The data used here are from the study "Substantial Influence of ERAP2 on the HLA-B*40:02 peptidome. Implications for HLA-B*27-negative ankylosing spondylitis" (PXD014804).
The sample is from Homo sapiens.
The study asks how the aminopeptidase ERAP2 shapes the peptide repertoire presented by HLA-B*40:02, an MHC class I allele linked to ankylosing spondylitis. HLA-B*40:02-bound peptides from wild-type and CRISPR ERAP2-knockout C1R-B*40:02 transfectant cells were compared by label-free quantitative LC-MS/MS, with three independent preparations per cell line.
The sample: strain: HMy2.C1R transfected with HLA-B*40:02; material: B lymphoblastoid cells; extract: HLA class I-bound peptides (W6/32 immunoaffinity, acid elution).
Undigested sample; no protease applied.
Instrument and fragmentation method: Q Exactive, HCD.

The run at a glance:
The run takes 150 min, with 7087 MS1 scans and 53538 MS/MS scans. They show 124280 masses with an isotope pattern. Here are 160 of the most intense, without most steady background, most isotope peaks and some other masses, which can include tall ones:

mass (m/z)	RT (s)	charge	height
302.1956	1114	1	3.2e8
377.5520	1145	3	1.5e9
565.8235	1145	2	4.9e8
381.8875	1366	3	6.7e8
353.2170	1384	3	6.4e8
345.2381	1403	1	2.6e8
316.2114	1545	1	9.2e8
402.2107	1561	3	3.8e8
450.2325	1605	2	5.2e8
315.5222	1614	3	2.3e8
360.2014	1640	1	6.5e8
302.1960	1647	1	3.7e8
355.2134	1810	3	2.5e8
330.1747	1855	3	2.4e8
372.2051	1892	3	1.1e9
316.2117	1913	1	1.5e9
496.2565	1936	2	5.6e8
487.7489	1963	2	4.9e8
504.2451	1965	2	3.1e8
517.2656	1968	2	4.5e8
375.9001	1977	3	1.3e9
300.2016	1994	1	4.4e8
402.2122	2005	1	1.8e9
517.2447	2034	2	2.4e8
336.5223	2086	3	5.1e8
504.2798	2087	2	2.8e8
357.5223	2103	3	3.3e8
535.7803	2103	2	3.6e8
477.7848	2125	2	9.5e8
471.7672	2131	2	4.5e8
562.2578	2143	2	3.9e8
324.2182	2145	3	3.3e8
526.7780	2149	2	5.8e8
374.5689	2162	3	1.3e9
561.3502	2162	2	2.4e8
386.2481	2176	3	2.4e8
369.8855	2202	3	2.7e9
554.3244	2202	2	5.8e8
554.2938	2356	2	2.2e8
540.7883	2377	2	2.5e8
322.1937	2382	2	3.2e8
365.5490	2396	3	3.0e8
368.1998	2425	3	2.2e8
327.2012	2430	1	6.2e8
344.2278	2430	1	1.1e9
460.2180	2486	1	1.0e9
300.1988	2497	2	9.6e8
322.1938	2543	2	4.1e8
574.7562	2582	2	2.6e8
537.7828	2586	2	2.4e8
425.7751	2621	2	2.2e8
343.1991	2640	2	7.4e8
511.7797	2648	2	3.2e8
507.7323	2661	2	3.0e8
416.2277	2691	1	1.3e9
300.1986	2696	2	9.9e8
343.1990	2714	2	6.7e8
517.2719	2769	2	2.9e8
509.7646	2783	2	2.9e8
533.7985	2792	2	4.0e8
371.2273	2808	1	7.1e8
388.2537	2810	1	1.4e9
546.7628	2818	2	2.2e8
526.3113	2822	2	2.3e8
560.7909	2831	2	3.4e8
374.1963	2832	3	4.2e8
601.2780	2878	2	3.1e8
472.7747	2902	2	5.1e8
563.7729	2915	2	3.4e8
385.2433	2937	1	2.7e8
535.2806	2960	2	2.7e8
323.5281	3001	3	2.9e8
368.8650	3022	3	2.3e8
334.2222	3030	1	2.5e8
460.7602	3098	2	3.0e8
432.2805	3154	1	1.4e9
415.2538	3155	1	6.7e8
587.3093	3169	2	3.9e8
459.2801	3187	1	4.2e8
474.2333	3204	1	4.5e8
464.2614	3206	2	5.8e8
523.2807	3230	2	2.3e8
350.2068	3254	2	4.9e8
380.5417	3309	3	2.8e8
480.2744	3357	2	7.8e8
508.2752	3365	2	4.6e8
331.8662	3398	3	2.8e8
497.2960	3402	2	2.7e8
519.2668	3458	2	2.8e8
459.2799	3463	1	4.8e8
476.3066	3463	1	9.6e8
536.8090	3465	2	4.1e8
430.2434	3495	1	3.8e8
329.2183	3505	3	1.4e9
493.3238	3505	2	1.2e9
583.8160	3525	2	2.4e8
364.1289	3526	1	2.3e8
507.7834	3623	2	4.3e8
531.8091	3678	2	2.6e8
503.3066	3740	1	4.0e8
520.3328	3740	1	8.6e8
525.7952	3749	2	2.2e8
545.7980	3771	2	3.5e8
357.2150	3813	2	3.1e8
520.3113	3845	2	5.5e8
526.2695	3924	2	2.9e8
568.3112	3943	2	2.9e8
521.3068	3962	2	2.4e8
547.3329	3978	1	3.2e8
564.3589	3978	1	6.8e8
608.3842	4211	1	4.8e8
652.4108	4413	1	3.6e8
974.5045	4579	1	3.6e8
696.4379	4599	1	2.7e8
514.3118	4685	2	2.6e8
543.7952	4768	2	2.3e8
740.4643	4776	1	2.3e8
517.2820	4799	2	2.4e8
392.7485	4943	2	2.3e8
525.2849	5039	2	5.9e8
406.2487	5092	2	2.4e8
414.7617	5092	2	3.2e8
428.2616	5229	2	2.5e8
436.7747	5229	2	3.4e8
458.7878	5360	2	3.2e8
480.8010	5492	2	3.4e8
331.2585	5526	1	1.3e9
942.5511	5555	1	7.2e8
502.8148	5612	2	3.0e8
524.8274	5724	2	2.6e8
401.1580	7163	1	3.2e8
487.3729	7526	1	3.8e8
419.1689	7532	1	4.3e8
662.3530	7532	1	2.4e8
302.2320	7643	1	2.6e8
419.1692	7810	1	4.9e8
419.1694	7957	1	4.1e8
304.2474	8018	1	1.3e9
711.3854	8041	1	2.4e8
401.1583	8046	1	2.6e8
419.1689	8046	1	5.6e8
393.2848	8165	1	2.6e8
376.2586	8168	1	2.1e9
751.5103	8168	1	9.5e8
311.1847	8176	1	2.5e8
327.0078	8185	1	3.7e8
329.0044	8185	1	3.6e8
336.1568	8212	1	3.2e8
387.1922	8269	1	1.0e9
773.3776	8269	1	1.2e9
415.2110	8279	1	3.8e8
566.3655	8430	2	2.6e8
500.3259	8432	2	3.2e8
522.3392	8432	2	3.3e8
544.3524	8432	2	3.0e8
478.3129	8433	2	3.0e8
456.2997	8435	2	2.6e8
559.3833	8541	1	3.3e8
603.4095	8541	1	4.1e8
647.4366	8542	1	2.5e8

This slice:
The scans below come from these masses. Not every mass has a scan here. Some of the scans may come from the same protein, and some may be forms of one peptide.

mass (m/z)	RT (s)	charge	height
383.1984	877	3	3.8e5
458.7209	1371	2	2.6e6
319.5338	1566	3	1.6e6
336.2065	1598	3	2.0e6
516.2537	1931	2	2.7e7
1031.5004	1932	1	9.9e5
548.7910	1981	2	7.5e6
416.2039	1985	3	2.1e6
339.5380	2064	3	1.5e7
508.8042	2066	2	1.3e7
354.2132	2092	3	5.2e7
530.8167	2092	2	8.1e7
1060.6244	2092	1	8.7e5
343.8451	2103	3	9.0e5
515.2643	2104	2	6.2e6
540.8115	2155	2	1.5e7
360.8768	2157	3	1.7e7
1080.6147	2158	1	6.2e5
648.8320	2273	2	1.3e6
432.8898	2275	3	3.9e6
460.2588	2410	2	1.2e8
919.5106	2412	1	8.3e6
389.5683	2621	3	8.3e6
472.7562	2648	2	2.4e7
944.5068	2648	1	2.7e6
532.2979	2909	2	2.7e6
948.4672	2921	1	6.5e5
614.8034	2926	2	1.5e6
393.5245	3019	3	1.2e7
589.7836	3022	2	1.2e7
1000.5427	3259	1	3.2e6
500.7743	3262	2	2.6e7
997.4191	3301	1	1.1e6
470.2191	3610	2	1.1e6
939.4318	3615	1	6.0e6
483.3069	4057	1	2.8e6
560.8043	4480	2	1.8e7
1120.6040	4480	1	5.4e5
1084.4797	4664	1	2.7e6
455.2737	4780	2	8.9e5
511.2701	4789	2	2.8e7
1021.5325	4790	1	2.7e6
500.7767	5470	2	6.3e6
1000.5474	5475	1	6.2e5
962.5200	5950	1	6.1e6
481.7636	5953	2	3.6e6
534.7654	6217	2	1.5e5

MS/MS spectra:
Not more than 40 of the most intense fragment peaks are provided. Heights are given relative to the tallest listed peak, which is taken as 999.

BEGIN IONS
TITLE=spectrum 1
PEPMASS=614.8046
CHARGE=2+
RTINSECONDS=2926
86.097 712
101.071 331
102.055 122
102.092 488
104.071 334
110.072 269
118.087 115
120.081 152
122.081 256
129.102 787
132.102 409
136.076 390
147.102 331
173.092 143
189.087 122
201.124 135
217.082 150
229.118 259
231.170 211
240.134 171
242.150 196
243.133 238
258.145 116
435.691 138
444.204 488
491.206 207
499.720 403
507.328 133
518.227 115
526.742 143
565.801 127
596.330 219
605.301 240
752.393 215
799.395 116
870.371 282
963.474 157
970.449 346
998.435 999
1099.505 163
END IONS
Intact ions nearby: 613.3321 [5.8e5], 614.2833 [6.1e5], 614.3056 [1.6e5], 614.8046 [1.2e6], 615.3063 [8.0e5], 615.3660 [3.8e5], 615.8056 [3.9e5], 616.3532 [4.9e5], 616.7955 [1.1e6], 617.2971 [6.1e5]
Match: YERYSGNQVL
Estimated probability: 90%
Ions assigned: 86.097 = L/I immonium, 101.071 = Q immonium, 102.055 = E immonium, 132.102 = y1, 136.076 = Y immonium, 231.170 = y2, 435.691 = b7^2, 491.206 = b8-17^2, 499.720 = b8^2, 870.371 = b7, 998.435 = b8

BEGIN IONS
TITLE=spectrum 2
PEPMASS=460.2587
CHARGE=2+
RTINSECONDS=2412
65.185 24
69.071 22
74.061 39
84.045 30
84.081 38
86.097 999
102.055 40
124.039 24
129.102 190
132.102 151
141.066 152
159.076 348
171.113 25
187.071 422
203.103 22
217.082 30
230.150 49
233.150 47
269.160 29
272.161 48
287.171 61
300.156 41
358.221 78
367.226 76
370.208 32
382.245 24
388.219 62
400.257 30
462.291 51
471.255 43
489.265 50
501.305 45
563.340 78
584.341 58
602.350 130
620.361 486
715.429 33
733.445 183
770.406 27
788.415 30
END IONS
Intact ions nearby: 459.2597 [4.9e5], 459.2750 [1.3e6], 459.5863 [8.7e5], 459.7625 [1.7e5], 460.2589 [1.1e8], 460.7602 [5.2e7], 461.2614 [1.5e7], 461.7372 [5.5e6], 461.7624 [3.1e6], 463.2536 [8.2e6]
Match: GEIGTKTTL
Estimated probability: 99%
Ions assigned: 74.061 = T immonium, 84.045 = E-18 immonium, 84.081 = K-17 immonium, 86.097 = L/I immonium, 102.055 = E immonium, 132.102 = y1, 159.076 = a2, 171.113 = int. IG, 187.071 = b2, 203.103 = int. TT, 230.150 = int. TK, 233.150 = y2, 269.160 = int. GTK-18, 272.161 = a3, 287.171 = int. GTK, 300.156 = b3, 358.221 = y7-18^2, 367.226 = y7^2, 388.219 = int. GTKT, 400.257 = int. IGTK, 462.291 = y4, 563.340 = y5, 602.350 = y6-18, 620.361 = y6, 715.429 = y7-18, 733.445 = y7, 770.406 = b8-18, 788.415 = b8

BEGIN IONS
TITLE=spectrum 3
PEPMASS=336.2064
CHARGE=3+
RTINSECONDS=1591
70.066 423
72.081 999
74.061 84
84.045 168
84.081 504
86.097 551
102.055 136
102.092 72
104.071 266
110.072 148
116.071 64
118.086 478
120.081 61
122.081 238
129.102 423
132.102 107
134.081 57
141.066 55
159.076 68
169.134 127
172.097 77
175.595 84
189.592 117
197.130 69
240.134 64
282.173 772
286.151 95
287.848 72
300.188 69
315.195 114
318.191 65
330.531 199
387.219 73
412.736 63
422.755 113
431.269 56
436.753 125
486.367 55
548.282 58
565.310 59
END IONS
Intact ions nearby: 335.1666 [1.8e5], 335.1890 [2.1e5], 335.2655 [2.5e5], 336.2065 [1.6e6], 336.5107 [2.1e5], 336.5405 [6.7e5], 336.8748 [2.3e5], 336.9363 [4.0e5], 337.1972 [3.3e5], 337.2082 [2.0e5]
Match: KEHGLKPVV
Estimated probability: 90%
Ions assigned: 70.066 = P immonium, 72.081 = V immonium, 84.045 = E-18 immonium, 84.081 = K-17 immonium, 86.097 = L/I immonium, 102.055 = E immonium, 110.072 = H immonium, 118.086 = y1, 169.134 = int. PV-28, 189.592 = b3-17^2, 197.130 = int. PV, 240.134 = b2-18, 330.531 = parent-17^3, 387.219 = b7-17^2, 436.753 = b8-17^2, 548.282 = b5-17, 565.310 = b5

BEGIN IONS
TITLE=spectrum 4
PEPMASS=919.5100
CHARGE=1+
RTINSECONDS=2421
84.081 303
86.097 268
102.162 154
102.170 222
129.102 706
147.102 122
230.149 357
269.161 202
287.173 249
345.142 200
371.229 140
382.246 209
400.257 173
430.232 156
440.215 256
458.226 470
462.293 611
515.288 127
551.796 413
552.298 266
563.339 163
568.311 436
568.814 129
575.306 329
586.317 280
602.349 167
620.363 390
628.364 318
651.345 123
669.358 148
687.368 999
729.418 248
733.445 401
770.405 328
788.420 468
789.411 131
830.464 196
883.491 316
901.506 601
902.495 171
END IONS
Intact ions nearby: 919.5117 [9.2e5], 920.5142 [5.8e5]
The same neutral mass as scan 2, at another charge and at about the same time. The peaks in common include scan 2's b8, y4, y5, y6 and y7.
Match: GEIGTKTTL
Estimated probability: 99%
Ions assigned: 84.081 = K-17 immonium, 86.097 = L/I immonium, 230.149 = int. TK, 269.161 = int. GTK-18, 287.173 = int. GTK, 400.257 = int. IGTK, 430.232 = a5, 440.215 = b5-18, 458.226 = b5, 462.293 = y4, 563.339 = y5, 568.311 = b6-18, 586.317 = b6, 602.349 = y6-18, 620.363 = y6, 669.358 = b7-18, 687.368 = b7, 733.445 = y7, 770.405 = b8-18, 788.420 = b8, 901.506 = parent-18, 902.495 = parent-17

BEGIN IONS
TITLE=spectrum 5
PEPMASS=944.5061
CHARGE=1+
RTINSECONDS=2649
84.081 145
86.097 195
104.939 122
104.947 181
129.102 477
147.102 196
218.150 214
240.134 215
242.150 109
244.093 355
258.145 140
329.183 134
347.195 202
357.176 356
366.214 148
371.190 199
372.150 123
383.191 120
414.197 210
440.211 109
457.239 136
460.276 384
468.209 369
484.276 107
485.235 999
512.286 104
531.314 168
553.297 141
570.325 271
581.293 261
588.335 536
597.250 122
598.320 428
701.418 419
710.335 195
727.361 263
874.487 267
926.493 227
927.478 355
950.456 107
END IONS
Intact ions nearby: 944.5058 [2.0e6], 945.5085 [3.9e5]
Match: NEIGAIEKA
Estimated probability: 99%
Ions assigned: 84.081 = K-17 immonium, 86.097 = L/I immonium, 218.150 = y2, 240.134 = int. EK-18, 242.150 = int. IGA, 244.093 = b2, 258.145 = int. EK, 329.183 = a3, 347.195 = y3, 357.176 = b3, 371.190 = int. EIGA, 414.197 = b4, 457.239 = a5, 460.276 = y4, 468.209 = b5-17, 485.235 = b5, 531.314 = y5, 570.325 = y6-18, 581.293 = b6-17, 588.335 = y6, 598.320 = b6, 701.418 = y7, 710.335 = b7-17, 727.361 = b7, 926.493 = parent-18, 927.478 = parent-17

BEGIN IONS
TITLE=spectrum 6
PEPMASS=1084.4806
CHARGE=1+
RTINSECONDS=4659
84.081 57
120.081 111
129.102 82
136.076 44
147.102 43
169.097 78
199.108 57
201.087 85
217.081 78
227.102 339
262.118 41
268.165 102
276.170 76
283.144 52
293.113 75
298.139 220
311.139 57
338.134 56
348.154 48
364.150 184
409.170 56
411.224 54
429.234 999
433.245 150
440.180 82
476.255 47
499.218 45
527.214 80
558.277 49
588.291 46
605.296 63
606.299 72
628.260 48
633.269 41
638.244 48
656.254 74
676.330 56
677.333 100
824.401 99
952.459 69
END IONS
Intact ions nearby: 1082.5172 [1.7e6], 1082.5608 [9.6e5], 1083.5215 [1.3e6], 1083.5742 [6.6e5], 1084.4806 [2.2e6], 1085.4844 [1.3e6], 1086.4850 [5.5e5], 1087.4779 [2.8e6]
Match: SEFYEPEAL
Estimated probability: 99%
Ions assigned: 120.081 = F immonium, 136.076 = Y immonium, 199.108 = int. EP-28, 201.087 = int. EA, 217.081 = b2, 227.102 = int. EP, 283.144 = int. FY-28, 293.113 = int. YE, 298.139 = int. PEA, 311.139 = int. FY, 364.150 = b3, 411.224 = y4-18, 429.234 = y4, 440.180 = int. EFY, 499.218 = a4, 527.214 = b4, 558.277 = y5, 628.260 = a5, 638.244 = b5-18, 656.254 = b5

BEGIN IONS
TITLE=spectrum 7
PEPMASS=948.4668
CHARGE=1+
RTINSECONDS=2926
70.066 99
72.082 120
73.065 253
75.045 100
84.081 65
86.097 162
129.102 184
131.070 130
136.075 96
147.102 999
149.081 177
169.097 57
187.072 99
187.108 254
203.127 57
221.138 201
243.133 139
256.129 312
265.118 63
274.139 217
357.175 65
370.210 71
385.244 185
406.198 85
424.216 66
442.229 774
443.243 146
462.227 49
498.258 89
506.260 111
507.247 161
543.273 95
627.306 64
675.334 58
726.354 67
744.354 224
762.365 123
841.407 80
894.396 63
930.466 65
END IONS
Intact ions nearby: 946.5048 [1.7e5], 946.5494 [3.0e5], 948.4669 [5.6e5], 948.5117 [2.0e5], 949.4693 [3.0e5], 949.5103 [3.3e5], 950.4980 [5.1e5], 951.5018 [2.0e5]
Match: IEYTPASPA
Estimated probability: 99%
Ions assigned: 70.066 = P immonium, 86.097 = L/I immonium, 136.075 = Y immonium, 169.097 = y2-18, 187.108 = y2, 243.133 = b2, 256.129 = y3-18, 265.118 = int. YT, 274.139 = y3, 357.175 = int. TPAS, 406.198 = b3, 424.216 = y5-18, 442.229 = y5, 507.247 = b4, 543.273 = y6, 675.334 = b6, 744.354 = b7-18, 762.365 = b7, 841.407 = b8-18

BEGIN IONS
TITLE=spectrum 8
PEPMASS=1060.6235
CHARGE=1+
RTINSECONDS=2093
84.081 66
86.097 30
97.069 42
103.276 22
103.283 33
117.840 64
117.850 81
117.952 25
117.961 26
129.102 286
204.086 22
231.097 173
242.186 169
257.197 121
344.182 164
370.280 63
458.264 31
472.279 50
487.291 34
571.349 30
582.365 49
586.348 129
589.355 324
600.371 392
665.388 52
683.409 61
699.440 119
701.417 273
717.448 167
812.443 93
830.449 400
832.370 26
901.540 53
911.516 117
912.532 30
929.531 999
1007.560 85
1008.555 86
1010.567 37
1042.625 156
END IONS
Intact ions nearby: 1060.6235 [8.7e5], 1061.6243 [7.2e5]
Match: TEIKKTEVL
Estimated probability: 99%
Ions assigned: 84.081 = K-17 immonium, 86.097 = L/I immonium, 231.097 = b2, 242.186 = int. IK, 257.197 = int. KK, 344.182 = b3, 370.280 = int. IKK, 458.264 = int. KTEV, 472.279 = b4, 571.349 = y5-18, 582.365 = b5-18, 589.355 = y5, 600.371 = b5, 683.409 = b6-18, 699.440 = y6-18, 701.417 = b6, 717.448 = y6, 812.443 = b7-18, 901.540 = a8, 911.516 = b8-18, 929.531 = b8

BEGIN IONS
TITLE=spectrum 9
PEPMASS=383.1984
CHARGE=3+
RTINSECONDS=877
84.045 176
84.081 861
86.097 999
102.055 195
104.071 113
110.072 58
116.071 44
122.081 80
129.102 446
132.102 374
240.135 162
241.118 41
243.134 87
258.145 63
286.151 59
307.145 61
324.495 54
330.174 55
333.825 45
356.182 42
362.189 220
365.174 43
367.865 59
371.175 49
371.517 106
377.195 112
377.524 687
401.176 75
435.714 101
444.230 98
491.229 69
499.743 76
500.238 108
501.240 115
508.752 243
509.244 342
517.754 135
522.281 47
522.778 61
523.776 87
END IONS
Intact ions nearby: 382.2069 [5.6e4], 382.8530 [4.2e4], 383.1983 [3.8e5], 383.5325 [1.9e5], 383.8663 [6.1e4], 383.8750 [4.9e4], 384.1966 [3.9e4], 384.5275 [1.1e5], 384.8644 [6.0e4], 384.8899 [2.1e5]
Match: KEKEDEKEL
Estimated probability: 90%
Ions assigned: 84.045 = E-18 immonium, 84.081 = K-17 immonium, 86.097 = L/I immonium, 102.055 = E immonium, 132.102 = y1, 240.135 = b2-18, 241.118 = b2-17, 243.134 = y2-18, 258.145 = b2, 307.145 = b5-17^2, 371.175 = b6-18^2, 377.195 = parent-18^3, 377.524 = parent-17^3, 435.714 = b7-17^2, 444.230 = b7^2, 499.743 = b8-18^2, 500.238 = b8-17^2, 501.240 = y8-18^2, 508.752 = b8^2

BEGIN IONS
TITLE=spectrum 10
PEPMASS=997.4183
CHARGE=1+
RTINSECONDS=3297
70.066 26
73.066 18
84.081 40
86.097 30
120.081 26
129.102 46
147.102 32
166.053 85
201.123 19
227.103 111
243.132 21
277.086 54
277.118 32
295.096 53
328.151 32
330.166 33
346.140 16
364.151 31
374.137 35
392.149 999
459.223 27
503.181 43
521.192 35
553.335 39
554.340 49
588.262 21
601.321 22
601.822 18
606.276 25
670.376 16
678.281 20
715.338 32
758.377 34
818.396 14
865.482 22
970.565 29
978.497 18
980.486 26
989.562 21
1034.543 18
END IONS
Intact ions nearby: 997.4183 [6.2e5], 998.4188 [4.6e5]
Match: FESLEPEM[Oxidation]
Estimated probability: 99%
Ions assigned: 70.066 = P immonium, 86.097 = L/I immonium, 120.081 = F immonium, 166.053 = y1, 201.123 = int. SL, 227.103 = int. EP, 243.132 = int. LE, 277.086 = y2-18, 277.118 = b2, 295.096 = y2, 328.151 = y3-64, 330.166 = int. ESL, 364.151 = b3, 374.137 = y3-18, 392.149 = y3, 459.223 = b4-18, 503.181 = y4-18, 521.192 = y4, 588.262 = b5-18, 606.276 = b5

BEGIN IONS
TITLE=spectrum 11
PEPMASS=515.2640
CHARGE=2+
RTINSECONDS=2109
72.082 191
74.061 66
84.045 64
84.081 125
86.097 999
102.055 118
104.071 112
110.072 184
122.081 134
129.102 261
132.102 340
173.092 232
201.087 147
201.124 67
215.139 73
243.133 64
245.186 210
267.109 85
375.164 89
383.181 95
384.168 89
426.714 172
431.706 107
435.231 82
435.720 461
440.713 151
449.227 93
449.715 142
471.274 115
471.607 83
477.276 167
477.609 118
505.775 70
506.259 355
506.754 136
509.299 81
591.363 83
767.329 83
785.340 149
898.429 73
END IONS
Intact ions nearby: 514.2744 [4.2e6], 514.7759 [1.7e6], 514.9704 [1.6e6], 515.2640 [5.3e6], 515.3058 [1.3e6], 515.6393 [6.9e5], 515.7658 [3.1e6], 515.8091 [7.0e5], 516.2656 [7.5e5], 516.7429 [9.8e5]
Match: HEKDTSSLL
Estimated probability: 90%
Ions assigned: 74.061 = T immonium, 84.045 = E-18 immonium, 84.081 = K-17 immonium, 86.097 = L/I immonium, 102.055 = E immonium, 110.072 = H immonium, 132.102 = y1, 201.124 = int. SL, 245.186 = y2, 267.109 = b2, 384.168 = b7-18^2, 440.713 = b8-18^2, 449.715 = b8^2, 506.259 = parent-18^2, 506.754 = parent-17^2, 767.329 = b7-18, 785.340 = b7, 898.429 = b8

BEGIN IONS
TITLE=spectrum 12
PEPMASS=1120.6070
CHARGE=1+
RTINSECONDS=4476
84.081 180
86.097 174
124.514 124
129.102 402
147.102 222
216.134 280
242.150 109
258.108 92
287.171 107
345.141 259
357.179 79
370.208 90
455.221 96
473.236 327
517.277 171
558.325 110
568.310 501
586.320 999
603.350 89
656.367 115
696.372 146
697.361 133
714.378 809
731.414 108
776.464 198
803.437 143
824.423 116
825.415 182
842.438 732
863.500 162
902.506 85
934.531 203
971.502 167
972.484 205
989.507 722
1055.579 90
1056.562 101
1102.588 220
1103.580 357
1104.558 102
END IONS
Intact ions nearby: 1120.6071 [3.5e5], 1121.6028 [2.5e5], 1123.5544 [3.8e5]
Match: GEASKLQQFL
Estimated probability: 90%
Ions assigned: 84.081 = K-17 immonium, 86.097 = L/I immonium, 216.134 = int. SK, 242.150 = int. LQ, 258.108 = b3, 287.171 = int. ASK, 345.141 = b4, 370.208 = int. LQQ, 455.221 = b5-18, 473.236 = b5, 517.277 = y4-18, 558.325 = a6, 568.310 = b6-18, 586.320 = b6, 696.372 = b7-18, 714.378 = b7, 776.464 = y6, 824.423 = b8-18, 825.415 = b8-17, 842.438 = b8, 863.500 = y7, 934.531 = y8, 971.502 = b9-18, 972.484 = b9-17, 989.507 = b9, 1102.588 = parent-18, 1103.580 = parent-17

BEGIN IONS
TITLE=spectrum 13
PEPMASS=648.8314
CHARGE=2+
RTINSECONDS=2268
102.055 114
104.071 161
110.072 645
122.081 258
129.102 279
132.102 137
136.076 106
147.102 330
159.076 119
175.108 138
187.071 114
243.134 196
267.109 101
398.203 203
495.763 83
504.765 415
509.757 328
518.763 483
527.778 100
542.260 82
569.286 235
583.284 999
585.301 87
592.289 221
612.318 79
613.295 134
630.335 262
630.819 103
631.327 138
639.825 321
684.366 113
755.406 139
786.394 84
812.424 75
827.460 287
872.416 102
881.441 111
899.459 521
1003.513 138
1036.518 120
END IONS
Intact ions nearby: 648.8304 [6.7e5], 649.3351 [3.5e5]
Match: AEREVVAGSHEL
Estimated probability: 99%
Ions assigned: 102.055 = E immonium, 110.072 = H immonium, 132.102 = y1, 243.134 = y2-18, 267.109 = int. HE, 398.203 = y3, 509.757 = b10-18^2, 518.763 = b10^2, 542.260 = y5, 583.284 = b11^2, 585.301 = b5, 613.295 = y6, 639.825 = parent-18^2, 684.366 = b6, 755.406 = b7, 812.424 = b8, 881.441 = b9-18, 899.459 = b9, 1036.518 = b10

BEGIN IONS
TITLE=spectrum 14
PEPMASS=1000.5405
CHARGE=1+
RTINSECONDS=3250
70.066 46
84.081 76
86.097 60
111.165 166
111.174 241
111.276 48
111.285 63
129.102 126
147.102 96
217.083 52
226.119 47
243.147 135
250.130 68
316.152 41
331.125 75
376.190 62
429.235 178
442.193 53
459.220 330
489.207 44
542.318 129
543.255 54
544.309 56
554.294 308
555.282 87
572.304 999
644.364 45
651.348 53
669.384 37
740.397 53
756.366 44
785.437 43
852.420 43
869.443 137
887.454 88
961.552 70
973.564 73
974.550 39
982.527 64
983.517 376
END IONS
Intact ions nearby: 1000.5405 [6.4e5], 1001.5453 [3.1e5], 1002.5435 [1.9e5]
Match: SENKLPAEL
Estimated probability: 90%
Ions assigned: 70.066 = P immonium, 84.081 = K-17 immonium, 86.097 = L/I immonium, 217.083 = b2, 243.147 = int. NK, 331.125 = b3, 429.235 = y4, 442.193 = b4-17, 459.220 = b4, 542.318 = y5, 544.309 = a5, 554.294 = b5-18, 555.282 = b5-17, 572.304 = b5, 651.348 = b6-18, 740.397 = b7, 869.443 = b8, 982.527 = parent-18

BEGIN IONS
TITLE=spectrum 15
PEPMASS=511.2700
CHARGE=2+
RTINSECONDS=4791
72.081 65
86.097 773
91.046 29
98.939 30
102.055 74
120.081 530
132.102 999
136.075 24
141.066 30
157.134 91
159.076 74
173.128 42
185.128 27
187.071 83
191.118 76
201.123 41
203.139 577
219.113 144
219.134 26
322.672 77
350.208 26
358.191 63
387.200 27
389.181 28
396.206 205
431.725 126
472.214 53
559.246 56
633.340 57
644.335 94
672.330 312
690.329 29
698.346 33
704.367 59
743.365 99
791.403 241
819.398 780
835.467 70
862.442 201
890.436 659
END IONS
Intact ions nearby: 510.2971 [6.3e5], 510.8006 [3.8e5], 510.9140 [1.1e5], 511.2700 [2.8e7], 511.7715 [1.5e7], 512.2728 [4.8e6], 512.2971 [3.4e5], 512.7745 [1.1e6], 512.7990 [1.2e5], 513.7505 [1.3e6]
Match: GEERSLFAL
Estimated probability: 99%
Ions assigned: 86.097 = L/I immonium, 102.055 = E immonium, 120.081 = F immonium, 132.102 = y1, 159.076 = a2, 173.128 = int. SL-28, 185.128 = y2-18, 187.071 = b2, 191.118 = int. FA-28, 201.123 = int. SL, 203.139 = y2, 219.113 = int. FA, 350.208 = y3, 472.214 = b4, 559.246 = b5, 644.335 = a6, 672.330 = b6, 791.403 = a7, 819.398 = b7, 835.467 = y7, 862.442 = a8, 890.436 = b8

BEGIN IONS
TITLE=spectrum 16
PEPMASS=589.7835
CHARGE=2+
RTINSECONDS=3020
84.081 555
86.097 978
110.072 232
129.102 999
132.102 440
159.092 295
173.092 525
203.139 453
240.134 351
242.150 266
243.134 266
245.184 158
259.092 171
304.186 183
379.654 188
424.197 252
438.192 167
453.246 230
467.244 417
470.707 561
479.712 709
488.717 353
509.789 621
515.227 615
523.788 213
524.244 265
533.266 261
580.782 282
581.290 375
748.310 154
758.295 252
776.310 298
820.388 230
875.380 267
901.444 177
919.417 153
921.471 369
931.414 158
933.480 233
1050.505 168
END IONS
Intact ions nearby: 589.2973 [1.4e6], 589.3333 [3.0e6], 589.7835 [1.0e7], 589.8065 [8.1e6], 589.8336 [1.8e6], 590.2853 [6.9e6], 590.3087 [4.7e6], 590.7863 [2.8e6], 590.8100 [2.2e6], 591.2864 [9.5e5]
Match: EEWHGHVTAL
Estimated probability: 99%
Ions assigned: 86.097 = L/I immonium, 110.072 = H immonium, 132.102 = y1, 159.092 = W immonium, 173.092 = int. TA, 203.139 = y2, 259.092 = b2, 304.186 = y3, 379.654 = b6-18^2, 438.192 = b7^2, 479.712 = b8-18^2, 488.717 = b8^2, 515.227 = b9-18^2, 580.782 = parent-18^2, 758.295 = b6-18, 776.310 = b6, 875.380 = b7

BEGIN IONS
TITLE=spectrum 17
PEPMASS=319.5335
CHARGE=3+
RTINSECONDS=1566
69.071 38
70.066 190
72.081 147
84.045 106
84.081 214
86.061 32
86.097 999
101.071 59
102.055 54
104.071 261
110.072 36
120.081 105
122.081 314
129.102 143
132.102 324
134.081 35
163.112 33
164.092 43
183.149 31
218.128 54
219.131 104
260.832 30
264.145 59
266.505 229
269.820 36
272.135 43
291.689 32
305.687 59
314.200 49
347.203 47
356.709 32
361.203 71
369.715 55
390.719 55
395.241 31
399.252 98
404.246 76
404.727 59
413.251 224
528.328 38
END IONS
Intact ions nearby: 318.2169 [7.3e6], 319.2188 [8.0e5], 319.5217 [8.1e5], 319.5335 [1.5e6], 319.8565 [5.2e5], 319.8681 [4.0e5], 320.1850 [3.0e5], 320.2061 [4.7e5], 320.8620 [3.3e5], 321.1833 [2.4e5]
Match: unknown

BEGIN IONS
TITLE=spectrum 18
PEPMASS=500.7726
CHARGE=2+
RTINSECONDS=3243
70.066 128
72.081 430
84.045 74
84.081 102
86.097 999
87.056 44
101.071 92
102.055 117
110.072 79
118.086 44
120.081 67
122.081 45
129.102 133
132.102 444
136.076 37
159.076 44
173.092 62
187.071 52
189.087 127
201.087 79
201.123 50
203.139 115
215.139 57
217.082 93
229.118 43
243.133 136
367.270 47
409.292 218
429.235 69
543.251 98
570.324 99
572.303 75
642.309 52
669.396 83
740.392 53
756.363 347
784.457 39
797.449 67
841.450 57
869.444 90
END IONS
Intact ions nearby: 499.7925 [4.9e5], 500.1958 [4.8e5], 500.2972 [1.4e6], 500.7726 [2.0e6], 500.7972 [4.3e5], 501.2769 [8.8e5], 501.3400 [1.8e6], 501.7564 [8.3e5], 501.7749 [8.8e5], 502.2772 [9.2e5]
Same neutral mass as scan 14, at another charge and at about the same time. Shared peaks include scan 14's b2, b5, b7, b8 and y4.
Match: SENKLPAEL
Estimated probability: 90%
Ions assigned: 70.066 = P immonium, 84.045 = E-18 immonium, 84.081 = K-17 immonium, 86.097 = L/I immonium, 87.056 = N immonium, 102.055 = E immonium, 132.102 = y1, 173.092 = int. AE-28, 189.087 = a2, 201.087 = int. AE, 217.082 = b2, 243.133 = y2-18, 429.235 = y4, 572.303 = b5, 740.392 = b7, 784.457 = y7, 869.444 = b8

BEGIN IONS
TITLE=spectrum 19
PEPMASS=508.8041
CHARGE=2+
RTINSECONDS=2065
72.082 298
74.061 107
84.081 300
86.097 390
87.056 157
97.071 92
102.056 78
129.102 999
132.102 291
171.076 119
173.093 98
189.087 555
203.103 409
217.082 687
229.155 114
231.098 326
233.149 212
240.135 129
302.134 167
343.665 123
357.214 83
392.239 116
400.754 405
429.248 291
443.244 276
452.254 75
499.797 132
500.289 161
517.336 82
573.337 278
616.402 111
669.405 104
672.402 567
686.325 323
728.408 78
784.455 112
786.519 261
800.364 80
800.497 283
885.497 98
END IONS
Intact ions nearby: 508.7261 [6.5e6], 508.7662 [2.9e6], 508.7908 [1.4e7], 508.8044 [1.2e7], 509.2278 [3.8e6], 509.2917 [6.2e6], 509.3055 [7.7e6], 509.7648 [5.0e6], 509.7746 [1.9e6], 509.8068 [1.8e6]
Match: TEAVVKEKL
Estimated probability: 99%
Ions assigned: 72.082 = V immonium, 74.061 = a1, 84.081 = K-17 immonium, 86.097 = L/I immonium, 102.056 = E immonium, 132.102 = y1, 203.103 = a2, 231.098 = b2, 302.134 = b3, 357.214 = int. VKE, 499.797 = parent-18^2, 500.289 = parent-17^2, 517.336 = y4, 616.402 = y5, 786.519 = y7, 885.497 = b8

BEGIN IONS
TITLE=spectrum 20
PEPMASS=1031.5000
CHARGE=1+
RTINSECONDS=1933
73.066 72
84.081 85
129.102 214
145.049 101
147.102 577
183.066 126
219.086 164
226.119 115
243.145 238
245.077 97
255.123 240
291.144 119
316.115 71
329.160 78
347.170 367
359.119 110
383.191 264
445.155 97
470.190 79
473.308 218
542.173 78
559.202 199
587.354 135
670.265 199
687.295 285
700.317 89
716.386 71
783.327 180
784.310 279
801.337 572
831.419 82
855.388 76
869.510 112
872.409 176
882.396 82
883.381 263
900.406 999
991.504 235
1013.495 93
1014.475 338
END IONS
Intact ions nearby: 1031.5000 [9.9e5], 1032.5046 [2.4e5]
Match: AEDENKNVL
Estimated probability: 99%
Ions assigned: 84.081 = K-17 immonium, 243.145 = int. NK, 245.077 = int. ED, 316.115 = b3, 359.119 = int. DEN, 445.155 = b4, 473.308 = y4, 542.173 = b5-17, 559.202 = b5, 587.354 = y5, 670.265 = b6-17, 687.295 = b6, 716.386 = y6, 783.327 = b7-18, 784.310 = b7-17, 801.337 = b7, 831.419 = y7, 872.409 = a8, 882.396 = b8-18, 883.381 = b8-17, 900.406 = b8, 1013.495 = parent-18, 1014.475 = parent-17

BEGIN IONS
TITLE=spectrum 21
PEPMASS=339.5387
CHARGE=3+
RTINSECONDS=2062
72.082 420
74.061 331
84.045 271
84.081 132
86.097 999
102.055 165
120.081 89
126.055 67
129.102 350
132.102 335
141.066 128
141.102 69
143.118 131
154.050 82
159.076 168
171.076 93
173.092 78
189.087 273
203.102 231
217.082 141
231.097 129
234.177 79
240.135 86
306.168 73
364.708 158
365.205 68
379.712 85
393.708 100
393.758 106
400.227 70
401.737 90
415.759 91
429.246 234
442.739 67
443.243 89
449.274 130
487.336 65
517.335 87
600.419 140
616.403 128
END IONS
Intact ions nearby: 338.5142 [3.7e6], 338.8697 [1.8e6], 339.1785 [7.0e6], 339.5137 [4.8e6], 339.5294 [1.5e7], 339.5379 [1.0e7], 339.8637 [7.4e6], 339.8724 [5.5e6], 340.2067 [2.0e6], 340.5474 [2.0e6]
The same neutral mass as scan 19, at another charge and at about the same time. Recurring here: scan 19's b2, y1, y4 and y5.
Match: TEAVVKEKL
Estimated probability: 99%
Ions assigned: 72.082 = V immonium, 74.061 = a1, 84.045 = E-18 immonium, 84.081 = K-17 immonium, 86.097 = L/I immonium, 102.055 = E immonium, 132.102 = y1, 203.102 = a2, 231.097 = b2, 393.758 = y7^2, 449.274 = y8-18^2, 517.335 = y4, 616.403 = y5

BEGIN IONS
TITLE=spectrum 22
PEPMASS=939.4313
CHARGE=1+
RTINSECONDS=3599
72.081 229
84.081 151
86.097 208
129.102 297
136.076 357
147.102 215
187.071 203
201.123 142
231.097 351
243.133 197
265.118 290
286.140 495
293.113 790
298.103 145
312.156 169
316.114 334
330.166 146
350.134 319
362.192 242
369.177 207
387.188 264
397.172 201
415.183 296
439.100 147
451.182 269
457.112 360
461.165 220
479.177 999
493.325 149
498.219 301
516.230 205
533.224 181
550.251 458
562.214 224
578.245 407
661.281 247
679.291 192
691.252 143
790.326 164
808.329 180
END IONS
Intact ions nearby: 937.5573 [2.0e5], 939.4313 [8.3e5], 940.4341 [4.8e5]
Match: YEGEVTEL
Estimated probability: 99%
Ions assigned: 72.081 = V immonium, 86.097 = L/I immonium, 136.076 = Y immonium, 187.071 = int. EG, 201.123 = int. VT, 231.097 = int. TE, 243.133 = y2-18, 265.118 = a2, 286.140 = int. GEV, 293.113 = b2, 298.103 = int. EGE-18, 312.156 = int. EVT-18, 316.114 = int. EGE, 330.166 = int. EVT, 350.134 = b3, 362.192 = y3, 387.188 = int. GEVT, 415.183 = int. EGEV, 451.182 = a4, 461.165 = b4-18, 479.177 = b4, 550.251 = a5, 578.245 = b5, 661.281 = b6-18, 679.291 = b6, 790.326 = b7-18, 808.329 = b7

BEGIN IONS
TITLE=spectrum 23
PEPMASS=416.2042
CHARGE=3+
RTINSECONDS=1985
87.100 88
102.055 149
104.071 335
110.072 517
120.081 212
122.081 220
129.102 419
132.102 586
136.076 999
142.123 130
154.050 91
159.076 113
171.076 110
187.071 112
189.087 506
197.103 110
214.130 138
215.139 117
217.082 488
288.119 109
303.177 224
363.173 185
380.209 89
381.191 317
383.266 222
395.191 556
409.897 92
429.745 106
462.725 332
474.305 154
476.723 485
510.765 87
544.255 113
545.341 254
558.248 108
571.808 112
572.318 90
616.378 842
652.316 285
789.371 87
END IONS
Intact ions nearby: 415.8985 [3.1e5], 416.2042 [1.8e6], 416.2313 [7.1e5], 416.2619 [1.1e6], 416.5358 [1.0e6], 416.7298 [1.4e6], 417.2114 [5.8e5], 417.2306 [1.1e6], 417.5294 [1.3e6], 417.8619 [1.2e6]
Match: TERQHHYYL
Estimated probability: 99%
Ions assigned: 102.055 = E immonium, 110.072 = H immonium, 132.102 = y1, 136.076 = Y immonium, 395.191 = b6^2, 476.723 = b7^2, 652.316 = b5, 789.371 = b6

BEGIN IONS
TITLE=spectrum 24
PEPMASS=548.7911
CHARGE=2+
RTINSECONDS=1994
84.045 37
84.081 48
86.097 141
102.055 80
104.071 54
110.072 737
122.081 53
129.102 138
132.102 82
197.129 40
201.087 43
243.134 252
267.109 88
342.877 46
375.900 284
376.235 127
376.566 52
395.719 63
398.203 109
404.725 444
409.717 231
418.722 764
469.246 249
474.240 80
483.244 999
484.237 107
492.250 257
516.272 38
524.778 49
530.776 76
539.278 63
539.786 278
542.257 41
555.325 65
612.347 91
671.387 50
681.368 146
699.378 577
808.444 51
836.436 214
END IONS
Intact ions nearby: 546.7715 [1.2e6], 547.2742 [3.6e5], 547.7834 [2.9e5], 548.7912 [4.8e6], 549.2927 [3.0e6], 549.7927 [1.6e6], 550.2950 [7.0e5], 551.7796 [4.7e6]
Compared with scan 13, the neutral mass is about 200.08 Da lighter. Shared peaks include that scan's y1, y3 and y5. Moved by the same mass, divided by the ion's charge: scan 13's b7 to 555.325 (b5 here), b8 to 612.347 (b6 here), b9 to 699.378 (b7 here), b10 to 836.436 (b8 here), b10^2 to 418.722 (b8^2 here).
Match: REVVAGSHEL
Estimated probability: 99%
Ions assigned: 84.045 = E-18 immonium, 86.097 = L/I immonium, 102.055 = E immonium, 110.072 = H immonium, 132.102 = y1, 243.134 = y2-18, 267.109 = int. HE, 398.203 = y3, 409.717 = b8-18^2, 418.722 = b8^2, 474.240 = b9-18^2, 483.244 = b9^2, 539.786 = parent-18^2, 542.257 = y5, 555.325 = b5, 612.347 = b6, 671.387 = a7, 681.368 = b7-18, 699.378 = b7, 808.444 = a8, 836.436 = b8

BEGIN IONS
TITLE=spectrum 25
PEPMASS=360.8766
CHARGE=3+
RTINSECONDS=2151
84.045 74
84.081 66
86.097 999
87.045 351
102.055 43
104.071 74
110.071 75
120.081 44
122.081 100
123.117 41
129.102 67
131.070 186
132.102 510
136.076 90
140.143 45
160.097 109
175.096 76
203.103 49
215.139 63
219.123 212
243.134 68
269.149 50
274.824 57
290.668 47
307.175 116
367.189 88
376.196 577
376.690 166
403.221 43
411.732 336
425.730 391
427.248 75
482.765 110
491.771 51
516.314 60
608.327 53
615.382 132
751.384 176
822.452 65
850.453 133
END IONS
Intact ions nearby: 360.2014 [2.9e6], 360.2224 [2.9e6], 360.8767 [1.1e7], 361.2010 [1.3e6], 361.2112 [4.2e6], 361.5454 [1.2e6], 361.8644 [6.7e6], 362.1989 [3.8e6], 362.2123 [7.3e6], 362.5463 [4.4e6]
Match: IEHRSQVVL
Estimated probability: 99%
Ions assigned: 84.045 = E-18 immonium, 86.097 = L/I immonium, 102.055 = E immonium, 110.071 = H immonium, 132.102 = y1, 215.139 = a2, 243.134 = b2, 367.189 = b6-18^2, 376.196 = b6^2, 425.730 = b7^2, 751.384 = b6, 850.453 = b7

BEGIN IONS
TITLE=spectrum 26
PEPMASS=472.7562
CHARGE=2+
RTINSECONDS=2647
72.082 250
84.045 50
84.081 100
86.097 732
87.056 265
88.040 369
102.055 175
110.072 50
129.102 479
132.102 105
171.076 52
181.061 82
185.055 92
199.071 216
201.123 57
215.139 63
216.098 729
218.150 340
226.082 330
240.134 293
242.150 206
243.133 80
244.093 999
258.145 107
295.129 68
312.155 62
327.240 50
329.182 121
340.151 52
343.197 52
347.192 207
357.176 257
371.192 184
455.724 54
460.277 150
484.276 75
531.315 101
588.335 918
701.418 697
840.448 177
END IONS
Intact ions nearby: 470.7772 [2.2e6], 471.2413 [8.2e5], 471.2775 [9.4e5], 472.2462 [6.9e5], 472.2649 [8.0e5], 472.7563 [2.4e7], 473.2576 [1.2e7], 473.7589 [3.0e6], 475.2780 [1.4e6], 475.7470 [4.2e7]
The same neutral mass as scan 5, in a different charge state and at about the same time. The peaks in common include that scan's b2, b3, y2, y3, y4, y5, y6 and y7.
Match: NEIGAIEKA
Estimated probability: 99%
Ions assigned: 84.045 = E-18 immonium, 84.081 = K-17 immonium, 86.097 = L/I immonium, 87.056 = a1, 102.055 = E immonium, 201.123 = y2-17, 215.139 = int. EI-28, 216.098 = a2, 218.150 = y2, 226.082 = b2-18, 240.134 = int. EK-18, 242.150 = int. IGA, 243.133 = int. EI, 244.093 = b2, 258.145 = int. EK, 329.182 = a3, 340.151 = b3-17, 347.192 = y3, 357.176 = b3, 371.192 = int. EIGA, 460.277 = y4, 531.315 = y5, 588.335 = y6, 701.418 = y7

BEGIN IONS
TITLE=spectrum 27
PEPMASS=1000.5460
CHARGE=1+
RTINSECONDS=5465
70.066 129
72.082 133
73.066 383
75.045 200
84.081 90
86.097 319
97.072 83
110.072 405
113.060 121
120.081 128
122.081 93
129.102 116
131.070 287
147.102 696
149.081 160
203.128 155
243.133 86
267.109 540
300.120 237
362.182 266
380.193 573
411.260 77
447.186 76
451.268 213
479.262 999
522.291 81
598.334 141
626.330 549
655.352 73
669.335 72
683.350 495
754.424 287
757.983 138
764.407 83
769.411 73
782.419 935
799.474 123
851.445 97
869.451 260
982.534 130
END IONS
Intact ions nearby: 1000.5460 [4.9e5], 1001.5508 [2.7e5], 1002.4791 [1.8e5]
Match: HELVFGVSL
Estimated probability: 99%
Ions assigned: 72.082 = V immonium, 86.097 = L/I immonium, 110.072 = H immonium, 120.081 = F immonium, 243.133 = int. EL, 267.109 = b2, 380.193 = b3, 451.268 = a4, 479.262 = b4, 522.291 = y5, 598.334 = a5, 626.330 = b5, 655.352 = a6, 683.350 = b6, 754.424 = a7, 764.407 = b7-18, 782.419 = b7, 851.445 = b8-18, 869.451 = b8, 982.534 = parent-18

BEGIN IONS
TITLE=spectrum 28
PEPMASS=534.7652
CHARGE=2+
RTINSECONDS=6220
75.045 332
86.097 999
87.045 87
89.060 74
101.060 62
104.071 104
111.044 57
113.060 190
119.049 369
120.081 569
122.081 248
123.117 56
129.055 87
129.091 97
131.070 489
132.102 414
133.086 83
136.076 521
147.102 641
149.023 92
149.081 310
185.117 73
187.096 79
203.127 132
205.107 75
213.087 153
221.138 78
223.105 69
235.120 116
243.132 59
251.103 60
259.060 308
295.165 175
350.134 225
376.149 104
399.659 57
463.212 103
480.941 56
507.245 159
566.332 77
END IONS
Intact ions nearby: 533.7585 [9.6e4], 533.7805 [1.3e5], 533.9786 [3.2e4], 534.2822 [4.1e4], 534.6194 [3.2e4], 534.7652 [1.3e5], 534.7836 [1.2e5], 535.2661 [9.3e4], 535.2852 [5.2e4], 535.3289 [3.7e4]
Match: SDFLVPDYL
Estimated probability: 99%
Ions assigned: 86.097 = L/I immonium, 120.081 = F immonium, 132.102 = y1, 136.076 = Y immonium, 295.165 = y2, 350.134 = b3, 376.149 = int. PDY, 507.245 = y4

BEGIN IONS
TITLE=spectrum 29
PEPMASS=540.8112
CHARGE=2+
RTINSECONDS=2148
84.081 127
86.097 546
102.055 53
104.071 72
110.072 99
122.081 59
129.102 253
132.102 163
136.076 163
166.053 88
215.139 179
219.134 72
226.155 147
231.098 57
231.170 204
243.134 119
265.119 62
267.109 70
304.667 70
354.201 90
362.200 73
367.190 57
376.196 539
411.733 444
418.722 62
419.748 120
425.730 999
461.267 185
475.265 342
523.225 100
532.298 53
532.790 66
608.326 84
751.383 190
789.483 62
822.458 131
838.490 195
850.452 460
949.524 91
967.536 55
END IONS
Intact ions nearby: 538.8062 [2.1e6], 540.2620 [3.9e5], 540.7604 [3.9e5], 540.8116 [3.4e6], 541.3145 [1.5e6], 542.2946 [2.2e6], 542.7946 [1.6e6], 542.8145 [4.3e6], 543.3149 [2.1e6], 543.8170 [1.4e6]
Same neutral mass as scan 25, in a different charge state and at about the same time. Shared peaks include that scan's b2, b6, b6^2, b7, b7^2 and y1.
Match: IEHRSQVVL
Estimated probability: 99%
Ions assigned: 86.097 = L/I immonium, 102.055 = E immonium, 110.072 = H immonium, 132.102 = y1, 215.139 = a2, 231.170 = y2, 243.134 = b2, 267.109 = int. EH, 367.190 = b6-18^2, 376.196 = b6^2, 419.748 = y7^2, 425.730 = b7^2, 475.265 = b8^2, 532.298 = parent-17^2, 751.383 = b6, 822.458 = a7, 838.490 = y7, 850.452 = b7, 949.524 = b8, 967.536 = y8

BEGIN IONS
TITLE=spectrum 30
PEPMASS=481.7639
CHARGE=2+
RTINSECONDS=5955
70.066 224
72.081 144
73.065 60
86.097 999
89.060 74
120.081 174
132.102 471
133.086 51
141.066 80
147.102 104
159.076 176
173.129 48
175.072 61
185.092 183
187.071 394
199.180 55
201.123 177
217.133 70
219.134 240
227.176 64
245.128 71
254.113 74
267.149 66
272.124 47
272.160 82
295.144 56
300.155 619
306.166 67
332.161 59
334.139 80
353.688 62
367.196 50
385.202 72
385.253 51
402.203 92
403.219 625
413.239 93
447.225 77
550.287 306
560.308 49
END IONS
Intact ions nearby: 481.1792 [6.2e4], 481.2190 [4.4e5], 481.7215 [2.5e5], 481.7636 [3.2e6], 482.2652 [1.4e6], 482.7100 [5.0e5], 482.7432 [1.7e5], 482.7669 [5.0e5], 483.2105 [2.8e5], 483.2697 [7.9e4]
Match: GELLFPSSL
Estimated probability: 99%
Ions assigned: 70.066 = P immonium, 86.097 = L/I immonium, 120.081 = F immonium, 132.102 = y1, 159.076 = a2, 175.072 = int. SS, 185.092 = int. PS, 187.071 = b2, 199.180 = int. LL-28, 201.123 = y2-18, 217.133 = int. FP-28, 219.134 = y2, 227.176 = int. LL, 245.128 = int. FP, 254.113 = int. PSS-18, 272.124 = int. PSS, 272.160 = a3, 300.155 = b3, 306.166 = y3, 332.161 = int. FPS, 403.219 = y4, 413.239 = b4, 550.287 = y5, 560.308 = b5

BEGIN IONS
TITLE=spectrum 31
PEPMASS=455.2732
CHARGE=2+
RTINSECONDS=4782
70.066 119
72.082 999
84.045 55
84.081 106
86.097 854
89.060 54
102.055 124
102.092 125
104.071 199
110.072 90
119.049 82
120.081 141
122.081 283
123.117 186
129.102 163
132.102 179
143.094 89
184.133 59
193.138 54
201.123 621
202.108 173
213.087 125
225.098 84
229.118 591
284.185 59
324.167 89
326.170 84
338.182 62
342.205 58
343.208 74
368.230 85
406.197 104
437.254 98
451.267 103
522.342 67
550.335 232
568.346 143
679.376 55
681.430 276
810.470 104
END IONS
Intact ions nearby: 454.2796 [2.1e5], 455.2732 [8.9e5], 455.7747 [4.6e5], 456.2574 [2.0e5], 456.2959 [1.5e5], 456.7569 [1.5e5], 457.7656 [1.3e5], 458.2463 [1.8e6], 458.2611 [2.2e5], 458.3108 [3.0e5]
Match: VELLSHVL
Estimated probability: 99%
Ions assigned: 72.082 = V immonium, 84.045 = E-18 immonium, 86.097 = L/I immonium, 102.055 = E immonium, 110.072 = H immonium, 132.102 = y1, 201.123 = a2, 225.098 = int. SH, 229.118 = b2, 324.167 = int. SHV, 338.182 = int. LSH, 342.205 = b3, 368.230 = y3, 437.254 = y4-18, 451.267 = int. LLSH, 550.335 = y5-18, 568.346 = y5, 679.376 = b6, 681.430 = y6, 810.470 = y7

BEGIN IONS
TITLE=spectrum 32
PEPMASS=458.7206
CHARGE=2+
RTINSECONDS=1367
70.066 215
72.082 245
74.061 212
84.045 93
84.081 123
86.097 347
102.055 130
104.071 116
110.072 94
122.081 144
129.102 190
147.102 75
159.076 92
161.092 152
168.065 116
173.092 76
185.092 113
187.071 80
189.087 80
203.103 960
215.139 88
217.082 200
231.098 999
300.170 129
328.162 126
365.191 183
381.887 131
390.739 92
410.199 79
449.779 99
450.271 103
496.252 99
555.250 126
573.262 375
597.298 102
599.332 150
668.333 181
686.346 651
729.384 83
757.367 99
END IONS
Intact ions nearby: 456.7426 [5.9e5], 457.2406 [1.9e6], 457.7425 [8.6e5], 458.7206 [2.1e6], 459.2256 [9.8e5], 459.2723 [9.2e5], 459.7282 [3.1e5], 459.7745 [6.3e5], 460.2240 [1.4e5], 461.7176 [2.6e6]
Match: TELGSTHTA
Estimated probability: 90%
Ions assigned: 74.061 = a1, 84.045 = E-18 immonium, 86.097 = L/I immonium, 102.055 = E immonium, 110.072 = H immonium, 161.092 = int. ST-28, 173.092 = y2-18, 189.087 = int. ST, 203.103 = a2, 231.098 = b2, 328.162 = y3, 555.250 = y6-18, 573.262 = y6, 668.333 = y7-18, 686.346 = y7

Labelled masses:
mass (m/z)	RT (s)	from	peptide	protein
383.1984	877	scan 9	KEKEDEKEL	RSF1
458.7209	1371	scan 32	TELGSTHTA	MAVS
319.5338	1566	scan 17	unassigned	-
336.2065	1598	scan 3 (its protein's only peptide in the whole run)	KEHGLKPVV	MELTF (rests on one peptide)
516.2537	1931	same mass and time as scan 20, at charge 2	AEDENKNVL	ZBTB44
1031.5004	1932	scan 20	AEDENKNVL	ZBTB44
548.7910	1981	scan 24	REVVAGSHEL	SPTBN1
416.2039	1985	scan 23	TERQHHYYL	NUP214
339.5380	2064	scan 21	TEAVVKEKL	SPTBN1
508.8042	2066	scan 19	TEAVVKEKL	SPTBN1
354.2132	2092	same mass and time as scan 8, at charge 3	TEIKKTEVL	RUVBL1
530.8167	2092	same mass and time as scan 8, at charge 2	TEIKKTEVL	RUVBL1
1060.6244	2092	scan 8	TEIKKTEVL	RUVBL1
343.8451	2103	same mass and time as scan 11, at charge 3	HEKDTSSLL	RUFY1
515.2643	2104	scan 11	HEKDTSSLL	RUFY1
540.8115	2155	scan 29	IEHRSQVVL	DNA2
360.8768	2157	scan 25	IEHRSQVVL	DNA2
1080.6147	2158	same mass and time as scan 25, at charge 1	IEHRSQVVL	DNA2
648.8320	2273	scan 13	AEREVVAGSHEL	SPTBN1
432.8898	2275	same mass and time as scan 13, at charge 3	AEREVVAGSHEL	SPTBN1
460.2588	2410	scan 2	GEIGTKTTL	RUVBL1
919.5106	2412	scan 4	GEIGTKTTL	RUVBL1
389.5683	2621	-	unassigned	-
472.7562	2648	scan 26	NEIGAIEKA	GHITM
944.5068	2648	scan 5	NEIGAIEKA	GHITM
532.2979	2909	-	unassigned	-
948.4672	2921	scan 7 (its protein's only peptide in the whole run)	IEYTPASPA	RBM38 (rests on one peptide)
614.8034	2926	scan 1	YERYSGNQVL	RAPGEF6
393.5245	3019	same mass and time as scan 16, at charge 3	EEWHGHVTAL	NAA20
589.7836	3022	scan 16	EEWHGHVTAL	NAA20
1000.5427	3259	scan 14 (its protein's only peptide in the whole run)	SENKLPAEL	APEX1 (rests on one peptide)
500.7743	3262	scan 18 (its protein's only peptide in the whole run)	SENKLPAEL	APEX1 (rests on one peptide)
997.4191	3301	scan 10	FESLEPEM[Oxidation]	SPTBN1
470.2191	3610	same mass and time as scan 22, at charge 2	YEGEVTEL	RUVBL1
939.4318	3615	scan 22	YEGEVTEL	RUVBL1
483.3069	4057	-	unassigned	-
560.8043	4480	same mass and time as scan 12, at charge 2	GEASKLQQFL	SPTBN1
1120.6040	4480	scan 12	GEASKLQQFL	SPTBN1
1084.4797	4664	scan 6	SEFYEPEAL	RUFY1
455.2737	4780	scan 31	VELLSHVL	BRAT1
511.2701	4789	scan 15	GEERSLFAL	DNA2
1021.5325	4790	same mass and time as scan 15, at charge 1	GEERSLFAL	DNA2
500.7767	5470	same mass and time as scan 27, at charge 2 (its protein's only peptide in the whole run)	HELVFGVSL	BLMH (rests on one peptide)
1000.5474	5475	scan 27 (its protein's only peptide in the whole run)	HELVFGVSL	BLMH (rests on one peptide)
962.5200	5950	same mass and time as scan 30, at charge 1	GELLFPSSL	NUP214
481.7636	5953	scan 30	GELLFPSSL	NUP214
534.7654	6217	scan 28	SDFLVPDYL	ZBTB44

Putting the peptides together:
- Scans 2, 4, 8 and 22: 3 peptides of RuvB-like 1 (RUVBL1, Q9Y265). These scans cover residues 104-112, 131-138 and 395-403 of its 456 residues.
- Scans 6 and 11: 2 peptides of RUN and FYVE domain-containing protein 1 (RUFY1, Q96T51). These scans cover residues 235-243 and 567-575 of its 708 residues.
- Scans 10, 12, 13, 19, 21 and 24: 5 peptides of Spectrin beta chain, non-erythrocytic 1 (SPTBN1, Q01082). These scans cover residues 891-898, 1059-1068, 1347-1355 and 1715-1726 of its 2364 residues.
- Scans 15, 25 and 29: 2 peptides of DNA replication ATP-dependent helicase/nuclease DNA2 (DNA2, P51530). These scans cover residues 308-316 and 522-530 of its 1060 residues.
- Scans 20 and 28: 2 peptides of Zinc finger and BTB domain-containing protein 44 (ZBTB44, Q8NCP5). These scans cover residues 64-72 and 523-531 of its 570 residues.
- Scans 23 and 30: 2 peptides of Nuclear pore complex protein Nup214 (NUP214, P35658). These scans cover residues 299-307 and 1318-1326 of its 2090 residues.